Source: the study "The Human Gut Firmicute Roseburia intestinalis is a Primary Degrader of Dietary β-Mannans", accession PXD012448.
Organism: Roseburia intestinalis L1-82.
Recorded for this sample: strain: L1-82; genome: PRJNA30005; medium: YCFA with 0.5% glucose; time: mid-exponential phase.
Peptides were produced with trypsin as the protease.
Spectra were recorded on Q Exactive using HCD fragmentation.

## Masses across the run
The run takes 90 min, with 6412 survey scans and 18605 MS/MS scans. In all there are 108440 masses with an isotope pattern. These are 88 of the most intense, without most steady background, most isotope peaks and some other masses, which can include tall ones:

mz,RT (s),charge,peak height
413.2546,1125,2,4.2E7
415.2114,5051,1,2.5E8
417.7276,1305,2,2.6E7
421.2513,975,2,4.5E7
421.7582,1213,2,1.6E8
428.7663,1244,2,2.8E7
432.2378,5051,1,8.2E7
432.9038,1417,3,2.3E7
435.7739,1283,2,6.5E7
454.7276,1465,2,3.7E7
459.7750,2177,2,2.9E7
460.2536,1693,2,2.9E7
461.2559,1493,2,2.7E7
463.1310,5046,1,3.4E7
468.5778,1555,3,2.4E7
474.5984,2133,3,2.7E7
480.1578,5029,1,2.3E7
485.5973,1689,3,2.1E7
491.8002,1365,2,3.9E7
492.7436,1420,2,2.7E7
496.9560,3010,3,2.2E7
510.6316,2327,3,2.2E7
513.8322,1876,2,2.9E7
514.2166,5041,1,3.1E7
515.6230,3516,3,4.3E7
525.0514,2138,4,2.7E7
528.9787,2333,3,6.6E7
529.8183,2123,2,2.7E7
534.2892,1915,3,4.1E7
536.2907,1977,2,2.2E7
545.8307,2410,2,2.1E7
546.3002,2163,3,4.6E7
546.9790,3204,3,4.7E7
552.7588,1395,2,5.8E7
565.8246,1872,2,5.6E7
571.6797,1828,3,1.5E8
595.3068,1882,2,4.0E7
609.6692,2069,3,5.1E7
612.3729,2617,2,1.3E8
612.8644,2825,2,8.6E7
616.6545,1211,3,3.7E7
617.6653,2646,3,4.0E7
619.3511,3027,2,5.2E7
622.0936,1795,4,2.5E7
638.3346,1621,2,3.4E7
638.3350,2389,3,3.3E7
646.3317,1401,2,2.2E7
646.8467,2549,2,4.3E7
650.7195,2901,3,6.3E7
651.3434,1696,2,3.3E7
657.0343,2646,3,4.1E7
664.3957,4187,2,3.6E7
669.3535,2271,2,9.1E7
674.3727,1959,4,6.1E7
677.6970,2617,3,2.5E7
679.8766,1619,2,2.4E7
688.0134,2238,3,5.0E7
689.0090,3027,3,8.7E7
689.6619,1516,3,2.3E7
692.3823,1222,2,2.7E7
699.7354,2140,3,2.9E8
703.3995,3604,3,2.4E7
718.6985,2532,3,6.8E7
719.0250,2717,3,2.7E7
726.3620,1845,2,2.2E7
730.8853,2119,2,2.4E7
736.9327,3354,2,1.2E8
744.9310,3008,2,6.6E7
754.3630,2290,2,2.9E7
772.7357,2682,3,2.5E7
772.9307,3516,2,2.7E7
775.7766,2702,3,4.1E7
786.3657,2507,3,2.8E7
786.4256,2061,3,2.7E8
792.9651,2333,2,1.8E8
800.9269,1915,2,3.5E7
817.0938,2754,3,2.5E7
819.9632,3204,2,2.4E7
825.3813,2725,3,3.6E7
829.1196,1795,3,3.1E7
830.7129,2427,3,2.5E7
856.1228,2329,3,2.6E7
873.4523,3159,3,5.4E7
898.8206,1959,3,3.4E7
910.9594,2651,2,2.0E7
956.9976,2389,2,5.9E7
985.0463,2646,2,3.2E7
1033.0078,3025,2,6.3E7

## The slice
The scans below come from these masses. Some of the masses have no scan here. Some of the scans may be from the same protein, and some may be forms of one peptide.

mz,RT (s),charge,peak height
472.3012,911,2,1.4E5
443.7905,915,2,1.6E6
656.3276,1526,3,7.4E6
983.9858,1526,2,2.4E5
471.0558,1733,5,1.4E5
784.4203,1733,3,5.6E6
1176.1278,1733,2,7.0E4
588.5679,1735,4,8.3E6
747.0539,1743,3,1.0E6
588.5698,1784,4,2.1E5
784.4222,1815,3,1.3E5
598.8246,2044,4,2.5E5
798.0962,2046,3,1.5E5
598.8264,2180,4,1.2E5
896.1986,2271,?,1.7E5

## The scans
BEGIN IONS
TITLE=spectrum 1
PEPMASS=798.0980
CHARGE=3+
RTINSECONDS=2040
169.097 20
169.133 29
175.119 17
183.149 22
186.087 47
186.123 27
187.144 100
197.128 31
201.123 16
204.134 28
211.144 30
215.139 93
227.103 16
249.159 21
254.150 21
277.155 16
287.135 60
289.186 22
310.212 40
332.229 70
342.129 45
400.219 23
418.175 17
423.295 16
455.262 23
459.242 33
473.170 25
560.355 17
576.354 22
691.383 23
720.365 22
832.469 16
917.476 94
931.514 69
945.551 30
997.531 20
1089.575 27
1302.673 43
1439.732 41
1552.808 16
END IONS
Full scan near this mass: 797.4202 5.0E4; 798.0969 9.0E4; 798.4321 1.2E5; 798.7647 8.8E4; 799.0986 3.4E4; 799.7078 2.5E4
Annotated peaks:
  204.13 y(1)
  332.23 y(2)
  576.35 y(4)
  691.38 y(5)
  917.48 y(7)
  459.24 y(7)(2+)
  1302.67 y(12)
  1439.73 y(13)
  720.37 y(13)(2+)
  1552.81 y(14)
  931.51 y(17)(2+)
  1089.58 y(20)(2+)
  215.14 b(2)
  400.22 b(4)
  186.12 y(1)-H2O
  197.13 b(2)-H2O
  254.15 b(3)-H2O
  187.14 a(2)
  183.15 int(PL-CO)
  186.09 int(GQ)
  211.14 int(PL)
  227.10 int(PE)
  287.14 int(TGQ)
  310.21 int(PLV)
  342.13 int(PED)
  418.18 int(TGQM)
  423.30 int(PLVL)
  473.17 int(PEDM)
  560.36 int(PLVLH)
Call: LTGQMPLVLHGGTGIPEDMIKK[+57.0215]
Estimated probability: 35%
Protein: Fructose-1,6-bisphosphate aldolase, class II (fba, C7G5D8), if the peptide is right

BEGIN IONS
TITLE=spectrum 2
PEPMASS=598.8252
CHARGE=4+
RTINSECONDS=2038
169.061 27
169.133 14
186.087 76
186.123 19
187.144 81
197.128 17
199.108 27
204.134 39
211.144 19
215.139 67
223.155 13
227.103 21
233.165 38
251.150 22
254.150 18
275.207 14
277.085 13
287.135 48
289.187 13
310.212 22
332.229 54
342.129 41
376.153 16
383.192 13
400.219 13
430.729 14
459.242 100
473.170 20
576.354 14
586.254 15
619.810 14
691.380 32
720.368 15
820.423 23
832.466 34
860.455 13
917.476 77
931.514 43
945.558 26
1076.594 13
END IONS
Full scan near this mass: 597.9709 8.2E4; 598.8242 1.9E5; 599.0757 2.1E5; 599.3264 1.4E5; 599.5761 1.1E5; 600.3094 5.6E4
Annotated peaks:
  332.23 y(2)
  576.35 y(4)
  691.38 y(5)
  820.42 y(6)
  917.48 y(7)
  459.24 y(7)(2+)
  720.37 y(13)(2+)
  931.51 y(17)(2+)
  215.14 b(2)
  400.22 b(4)
  197.13 b(2)-H2O
  254.15 b(3)-H2O
  383.19 b(4)-NH3
  187.14 a(2)
  186.09 int(GQ)
  199.11 int(PE-CO)
  211.14 int(PL)
  223.16 int(LH-CO)
  227.10 int(PE)
  251.15 int(LH)
  287.14 int(TGQ)
  310.21 int(PLV)
  342.13 int(PED)
  473.17 int(PEDM)
  586.25 int(PEDMI)
Call: LTGQMPLVLHGGTGIPEDMIK[+57.0215]K
Estimated probability: 25%
Other contenders: LTGQMPLVLHGGTGIPEDMIKK[+57.0215] [15%]
Same sequence; the site is what is uncertain.
Protein: Fructose-1,6-bisphosphate aldolase, class II (fba, C7G5D8), if the peptide is right

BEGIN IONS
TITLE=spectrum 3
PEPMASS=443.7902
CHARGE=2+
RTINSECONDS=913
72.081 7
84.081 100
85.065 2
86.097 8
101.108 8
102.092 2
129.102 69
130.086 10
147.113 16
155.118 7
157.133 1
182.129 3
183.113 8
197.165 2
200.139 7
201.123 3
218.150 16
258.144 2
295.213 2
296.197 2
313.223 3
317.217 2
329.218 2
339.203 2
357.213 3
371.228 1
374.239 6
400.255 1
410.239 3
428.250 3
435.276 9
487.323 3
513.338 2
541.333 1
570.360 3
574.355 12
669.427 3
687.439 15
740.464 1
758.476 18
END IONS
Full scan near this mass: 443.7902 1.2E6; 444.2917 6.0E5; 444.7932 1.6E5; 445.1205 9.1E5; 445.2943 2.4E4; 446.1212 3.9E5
Annotated peaks:
  147.11 y(1)
  218.15 y(2)
  317.22 y(3)
  374.24 y(4)
  487.32 y(5)
  574.36 y(6)
  687.44 y(7)
  758.48 y(8)
  200.14 b(2)
  313.22 b(3)
  400.26 b(4)
  513.34 b(5)
  570.36 b(6)
  669.43 b(7)
  740.46 b(8)
  129.10 y(1)-H2O
  130.09 y(1)-NH3
  201.12 y(2)-NH3
  357.21 y(4)-NH3
  371.23 y(8)-NH3(2+)
  182.13 b(2)-H2O
  183.11 b(2)-NH3
  295.21 b(3)-H2O
  296.20 b(3)-NH3
  101.11 a(1)
  435.28 precursor-NH3(2+)
  258.14 int(SLG)
  72.08 Imm-V
  84.08 Imm-K-NH3
  86.10 Imm-L/I
Call: KAISLGVAK
Estimated probability: 99%
Protein: Fructose-1,6-bisphosphate aldolase, class II (fba, C7G5D8)

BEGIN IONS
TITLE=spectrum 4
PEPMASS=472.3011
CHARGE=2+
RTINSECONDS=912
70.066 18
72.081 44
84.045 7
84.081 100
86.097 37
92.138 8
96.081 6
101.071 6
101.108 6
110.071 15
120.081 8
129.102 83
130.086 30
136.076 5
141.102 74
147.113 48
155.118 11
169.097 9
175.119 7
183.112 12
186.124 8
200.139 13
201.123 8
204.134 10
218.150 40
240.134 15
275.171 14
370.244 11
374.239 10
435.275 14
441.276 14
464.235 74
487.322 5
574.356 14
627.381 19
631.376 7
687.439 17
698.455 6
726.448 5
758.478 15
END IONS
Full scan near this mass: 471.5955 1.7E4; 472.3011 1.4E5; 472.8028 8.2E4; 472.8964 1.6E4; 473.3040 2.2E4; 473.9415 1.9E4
Relative to scan 3, the neutral mass is about 57.02 Da heavier. Shared peaks include that scan's y(1), y(2), y(4), y(5), y(6), y(7) and y(8). Moved by the same mass: that scan's b(3) to 370.24, b(6) to 627.38, b(7) to 726.45.
Annotated peaks:
  147.11 y(1)
  218.15 y(2)
  374.24 y(4)
  487.32 y(5)
  574.36 y(6)
  687.44 y(7)
  758.48 y(8)
  186.12 b(1)
  370.24 b(3)
  627.38 b(6)
  726.45 b(7)
  129.10 y(1)-H2O
  130.09 y(1)-NH3
  200.14 y(2)-H2O
  201.12 y(2)-NH3
  240.13 b(2)-NH3
  698.46 a(7)
  72.08 Imm-V
  84.08 Imm-K-NH3
  86.10 Imm-L/I
  101.11 Imm-K
Call: [+57.0215]-KAISLGVAK
Estimated probability: 60%
Other contenders: K[+57.0215]AISLGVAK [30%]
Same sequence; the site is what is uncertain.
Protein: Fructose-1,6-bisphosphate aldolase, class II (fba, C7G5D8)

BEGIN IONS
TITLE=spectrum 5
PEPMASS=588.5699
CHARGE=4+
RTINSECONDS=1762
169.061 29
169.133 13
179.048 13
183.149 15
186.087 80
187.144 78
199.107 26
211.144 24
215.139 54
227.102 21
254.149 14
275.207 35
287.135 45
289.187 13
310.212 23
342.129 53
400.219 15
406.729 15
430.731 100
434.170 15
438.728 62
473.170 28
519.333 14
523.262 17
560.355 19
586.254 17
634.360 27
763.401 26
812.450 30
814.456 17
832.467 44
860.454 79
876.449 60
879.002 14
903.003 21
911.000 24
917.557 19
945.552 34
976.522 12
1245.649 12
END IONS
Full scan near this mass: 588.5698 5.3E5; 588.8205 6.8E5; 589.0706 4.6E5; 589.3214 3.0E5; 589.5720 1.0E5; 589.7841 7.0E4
Annotated peaks:
  275.21 y(2)
  519.33 y(4)
  634.36 y(5)
  763.40 y(6)
  860.45 y(7)
  430.73 y(7)(2+)
  1245.65 y(12)
  903.00 y(17)(2+)
  976.52 y(18)(2+)
  215.14 b(2)
  400.22 b(4)
  254.15 b(3)-H2O
  187.14 a(2)
  287.14 int(TGQ)
  310.21 int(PLV)
  342.13 int(PED)
  434.17 int(TGQM[+15.9949])
  473.17 int(PEDM)
  560.36 int(PLVLH)
  586.25 int(PEDMI)
Call: LTGQM[+15.9949]PLVLHGGTGIPEDMIKK
Estimated probability: 90%
Protein: Fructose-1,6-bisphosphate aldolase, class II (fba, C7G5D8)

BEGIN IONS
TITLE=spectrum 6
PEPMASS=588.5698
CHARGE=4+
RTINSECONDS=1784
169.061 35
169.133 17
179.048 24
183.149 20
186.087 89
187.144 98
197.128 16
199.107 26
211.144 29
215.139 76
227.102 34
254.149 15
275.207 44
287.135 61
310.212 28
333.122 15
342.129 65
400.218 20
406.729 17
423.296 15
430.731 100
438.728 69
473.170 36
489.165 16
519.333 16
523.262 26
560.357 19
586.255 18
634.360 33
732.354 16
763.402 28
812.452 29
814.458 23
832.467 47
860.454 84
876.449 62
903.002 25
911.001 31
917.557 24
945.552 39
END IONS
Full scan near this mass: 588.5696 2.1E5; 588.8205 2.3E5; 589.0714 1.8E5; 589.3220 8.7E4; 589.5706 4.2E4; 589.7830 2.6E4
Same precursor as scan 5 and at about the same time. The peaks in common include that scan's b(4), y(2), y(4), y(5), y(6), y(7), y(7)(2+) and y(17)(2+).
Annotated peaks:
  275.21 y(2)
  519.33 y(4)
  634.36 y(5)
  763.40 y(6)
  860.45 y(7)
  430.73 y(7)(2+)
  903.00 y(17)(2+)
  215.14 b(2)
  400.22 b(4)
  197.13 b(2)-H2O
  254.15 b(3)-H2O
  187.14 a(2)
  287.14 int(TGQ)
  310.21 int(PLV)
  333.12 int(GQM[+15.9949])
  342.13 int(PED)
  423.30 int(PLVL)
  473.17 int(PEDM)
  560.36 int(PLVLH)
  586.26 int(PEDMI)
Call: LTGQM[+15.9949]PLVLHGGTGIPEDMIKK
Estimated probability: 90%
Protein: Fructose-1,6-bisphosphate aldolase, class II (fba, C7G5D8)

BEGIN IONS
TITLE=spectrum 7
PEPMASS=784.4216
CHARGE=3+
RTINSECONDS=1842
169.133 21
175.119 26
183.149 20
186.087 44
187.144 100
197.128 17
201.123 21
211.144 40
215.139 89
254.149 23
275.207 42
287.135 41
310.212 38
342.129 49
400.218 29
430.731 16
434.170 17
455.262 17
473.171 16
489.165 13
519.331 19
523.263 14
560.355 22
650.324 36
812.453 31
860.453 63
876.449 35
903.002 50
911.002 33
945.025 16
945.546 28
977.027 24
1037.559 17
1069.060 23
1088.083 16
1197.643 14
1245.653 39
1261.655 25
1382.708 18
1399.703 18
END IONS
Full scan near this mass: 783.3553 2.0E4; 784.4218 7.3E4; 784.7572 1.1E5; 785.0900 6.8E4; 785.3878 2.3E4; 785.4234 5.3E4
Same neutral mass as scan 6, in a different charge state. Recurring here: that scan's b(2), b(4), y(2), y(4), y(7), y(7)(2+) and y(17)(2+).
Annotated peaks:
  275.21 y(2)
  519.33 y(4)
  860.45 y(7)
  430.73 y(7)(2+)
  1245.65 y(12)
  1382.71 y(13)
  903.00 y(17)(2+)
  1069.06 y(20)(2+)
  215.14 b(2)
  400.22 b(4)
  197.13 b(2)-H2O
  254.15 b(3)-H2O
  187.14 a(2)
  183.15 int(PL-CO)
  186.09 int(GQ)
  211.14 int(PL)
  287.14 int(TGQ)
  310.21 int(PLV)
  342.13 int(PED)
  434.17 int(TGQM[+15.9949])
  473.17 int(PEDM)
  560.36 int(PLVLH)
Call: LTGQM[+15.9949]PLVLHGGTGIPEDMIKK
Estimated probability: 90%
Protein: Fructose-1,6-bisphosphate aldolase, class II (fba, C7G5D8)

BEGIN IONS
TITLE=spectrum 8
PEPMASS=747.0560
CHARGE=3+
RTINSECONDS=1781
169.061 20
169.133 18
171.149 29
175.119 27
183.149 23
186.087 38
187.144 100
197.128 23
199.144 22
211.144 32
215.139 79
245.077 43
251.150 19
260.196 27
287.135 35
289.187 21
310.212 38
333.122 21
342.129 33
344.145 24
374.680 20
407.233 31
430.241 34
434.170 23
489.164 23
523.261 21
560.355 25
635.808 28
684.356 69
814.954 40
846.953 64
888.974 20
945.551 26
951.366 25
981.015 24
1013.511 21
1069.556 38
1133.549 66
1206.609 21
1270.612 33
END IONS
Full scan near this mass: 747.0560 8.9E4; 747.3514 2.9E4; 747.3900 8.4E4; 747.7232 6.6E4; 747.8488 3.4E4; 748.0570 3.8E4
Relative to scan 7, the neutral mass is about 112.10 Da lighter. Recurring here: scan 7's b(2). Shifted by that mass, divided by the ion's charge: scan 7's y(4) to 407.23 (y(3) here), y(7)(2+) to 374.68 (y(6)(2+) here), y(12) to 1133.55 (y(11) here), y(13) to 1270.61 (y(12) here), y(17)(2+) to 846.95 (y(16)(2+) here).
Annotated peaks:
  260.20 y(2)
  407.23 y(3)
  374.68 y(6)(2+)
  1133.55 y(11)
  1270.61 y(12)
  635.81 y(12)(2+)
  846.95 y(16)(2+)
  215.14 b(2)
  684.36 y(6)-CH4SO
  1069.56 y(11)-CH4SO
  1206.61 y(12)-CH4SO
  814.95 y(16)-CH4SO(2+)
  197.13 b(2)-H2O
  187.14 a(2)
  287.14 int(TGQ)
  310.21 int(PLV)
  333.12 int(GQM[+15.9949])
  342.13 int(PED)
  434.17 int(TGQM[+15.9949])
  489.16 int(PEDM[+15.9949])
  560.36 int(PLVLH)
Call: LTGQM[+15.9949]PLVLHGGTGIPEDM[+15.9949]IK
Estimated probability: 90%
Protein: Fructose-1,6-bisphosphate aldolase, class II (fba, C7G5D8)

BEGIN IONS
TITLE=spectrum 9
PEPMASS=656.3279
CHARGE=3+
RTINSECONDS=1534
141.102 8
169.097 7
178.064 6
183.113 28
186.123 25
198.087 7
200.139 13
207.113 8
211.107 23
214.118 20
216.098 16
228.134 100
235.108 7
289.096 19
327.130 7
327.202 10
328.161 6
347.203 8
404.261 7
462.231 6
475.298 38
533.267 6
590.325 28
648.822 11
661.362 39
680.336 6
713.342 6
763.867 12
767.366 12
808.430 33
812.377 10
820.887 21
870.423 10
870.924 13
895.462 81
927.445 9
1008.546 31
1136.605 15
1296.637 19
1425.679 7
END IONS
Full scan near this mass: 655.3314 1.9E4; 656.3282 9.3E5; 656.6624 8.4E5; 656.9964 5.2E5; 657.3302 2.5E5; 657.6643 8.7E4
Annotated peaks:
  404.26 y(3)
  475.30 y(4)
  590.33 y(5)
  661.36 y(6)
  808.43 y(7)
  895.46 y(8)
  1008.55 y(9)
  1136.61 y(10)
  1296.64 y(11)
  648.82 y(11)(2+)
  1425.68 y(12)
  713.34 y(12)(2+)
  763.87 y(13)(2+)
  820.89 y(14)(2+)
  870.42 y(15)(2+)
  927.45 y(16)(2+)
  228.13 b(2)
  327.20 b(3)
  812.38 y(14)-NH3(2+)
  211.11 b(2)-NH3
  200.14 a(2)
  186.12 int(NV-CO)
  198.09 int(NT-H2O)
  207.11 int(SF-CO)
  214.12 int(NV)
  216.10 int(NT)
  235.11 int(SF)
  289.10 int(C[+57.0215]Q)
  328.16 int(NVN)
  870.92 y(15)(2+) isotope
Call: INVNTEC[+57.0215]QLSFADATRK
Estimated probability: 99%
Protein: Fructose-1,6-bisphosphate aldolase, class II (fba, C7G5D8)

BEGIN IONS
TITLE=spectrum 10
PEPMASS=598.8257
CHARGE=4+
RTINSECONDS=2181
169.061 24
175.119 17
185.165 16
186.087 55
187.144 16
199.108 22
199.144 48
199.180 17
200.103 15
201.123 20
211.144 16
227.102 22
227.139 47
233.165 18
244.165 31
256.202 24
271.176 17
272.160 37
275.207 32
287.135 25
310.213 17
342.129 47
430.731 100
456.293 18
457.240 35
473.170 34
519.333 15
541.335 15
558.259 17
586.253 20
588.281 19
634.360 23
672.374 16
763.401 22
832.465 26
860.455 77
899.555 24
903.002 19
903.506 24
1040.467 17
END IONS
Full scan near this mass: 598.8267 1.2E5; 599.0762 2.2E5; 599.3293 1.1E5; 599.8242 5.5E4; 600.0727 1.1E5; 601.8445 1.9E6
Annotated peaks:
  275.21 y(2)
  519.33 y(4)
  634.36 y(5)
  763.40 y(6)
  860.46 y(7)
  430.73 y(7)(2+)
  903.00 y(17)(2+)
  272.16 b(2)
  457.24 b(4)
  588.28 b(5)
  244.17 a(2)
  287.14 int(TGQ)
  310.21 int(PLV)
  342.13 int(PED)
  473.17 int(PEDM)
  586.25 int(PEDMI)
  903.51 y(17)(2+) isotope
Call: [+57.0215]-LTGQMPLVLHGGTGIPEDMIKK
Estimated probability: 40%
Protein: Fructose-1,6-bisphosphate aldolase, class II (fba, C7G5D8), if the peptide is right

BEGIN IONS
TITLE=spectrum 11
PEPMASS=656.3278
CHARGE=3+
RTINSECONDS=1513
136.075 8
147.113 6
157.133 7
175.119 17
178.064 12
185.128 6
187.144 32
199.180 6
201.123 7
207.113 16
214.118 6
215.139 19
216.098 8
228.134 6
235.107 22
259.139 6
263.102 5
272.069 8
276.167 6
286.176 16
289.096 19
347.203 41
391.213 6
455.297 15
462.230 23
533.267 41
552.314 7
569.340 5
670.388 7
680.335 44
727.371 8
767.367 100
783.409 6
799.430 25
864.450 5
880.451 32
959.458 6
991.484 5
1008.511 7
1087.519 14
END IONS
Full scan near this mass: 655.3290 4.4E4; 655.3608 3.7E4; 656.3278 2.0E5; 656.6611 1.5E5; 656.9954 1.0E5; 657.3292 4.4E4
Annotated peaks:
  175.12 y(1)
  276.17 y(2)
  347.20 y(3)
  462.23 y(4)
  533.27 y(5)
  680.34 y(6)
  767.37 y(7)
  880.45 y(8)
  1008.51 y(9)
  455.30 b(4)
  569.34 b(5)
  670.39 b(6)
  799.43 b(7)
  959.46 b(8)
  1087.52 b(9)
  259.14 y(2)-NH3
  991.48 y(9)-NH3
  552.31 b(5)-NH3
  391.21 b(7)-H2O(2+)
  201.12 int(LS)
  207.11 int(SF-CO)
  214.12 int(NV)
  216.10 int(NT)
  228.13 int(IN)
  235.11 int(SF)
  289.10 int(C[+57.0215]Q)
Call: KINVNTEC[+57.0215]QLSFADATR
Estimated probability: 99%
Protein: Fructose-1,6-bisphosphate aldolase, class II (fba, C7G5D8)

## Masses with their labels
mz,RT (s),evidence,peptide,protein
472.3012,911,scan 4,[+57.0215]-KAISLGVAK (site uncertain),fba
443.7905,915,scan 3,KAISLGVAK,fba
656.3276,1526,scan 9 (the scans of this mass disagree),INVNTEC[+57.0215]QLSFADATRK,fba
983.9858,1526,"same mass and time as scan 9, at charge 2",INVNTEC[+57.0215]QLSFADATRK,fba
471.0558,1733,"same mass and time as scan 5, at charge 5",LTGQM[+15.9949]PLVLHGGTGIPEDMIKK,fba
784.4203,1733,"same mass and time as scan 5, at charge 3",LTGQM[+15.9949]PLVLHGGTGIPEDMIKK,fba
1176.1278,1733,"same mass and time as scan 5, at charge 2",LTGQM[+15.9949]PLVLHGGTGIPEDMIKK,fba
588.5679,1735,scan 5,LTGQM[+15.9949]PLVLHGGTGIPEDMIKK,fba
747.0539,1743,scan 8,LTGQM[+15.9949]PLVLHGGTGIPEDM[+15.9949]IK,fba
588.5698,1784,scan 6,LTGQM[+15.9949]PLVLHGGTGIPEDMIKK,fba
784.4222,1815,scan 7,LTGQM[+15.9949]PLVLHGGTGIPEDMIKK,fba
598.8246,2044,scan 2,LTGQMPLVLHGGTGIPEDMIK[+57.0215]K (only a guess),"fba, if the peptide is right"
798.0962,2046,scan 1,LTGQMPLVLHGGTGIPEDMIKK[+57.0215] (only a guess),"fba, if the peptide is right"
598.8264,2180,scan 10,[+57.0215]-LTGQMPLVLHGGTGIPEDMIKK (only a guess),"fba, if the peptide is right"
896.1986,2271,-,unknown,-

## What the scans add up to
- Scans 3, 4, 5, 6, 7, 8, 9 and 11: 5 peptides of Fructose-1,6-bisphosphate aldolase, class II (fba, C7G5D8). These scans cover residues 198-244 of its 288 residues. Scans 1, 2 and 10 may belong here too.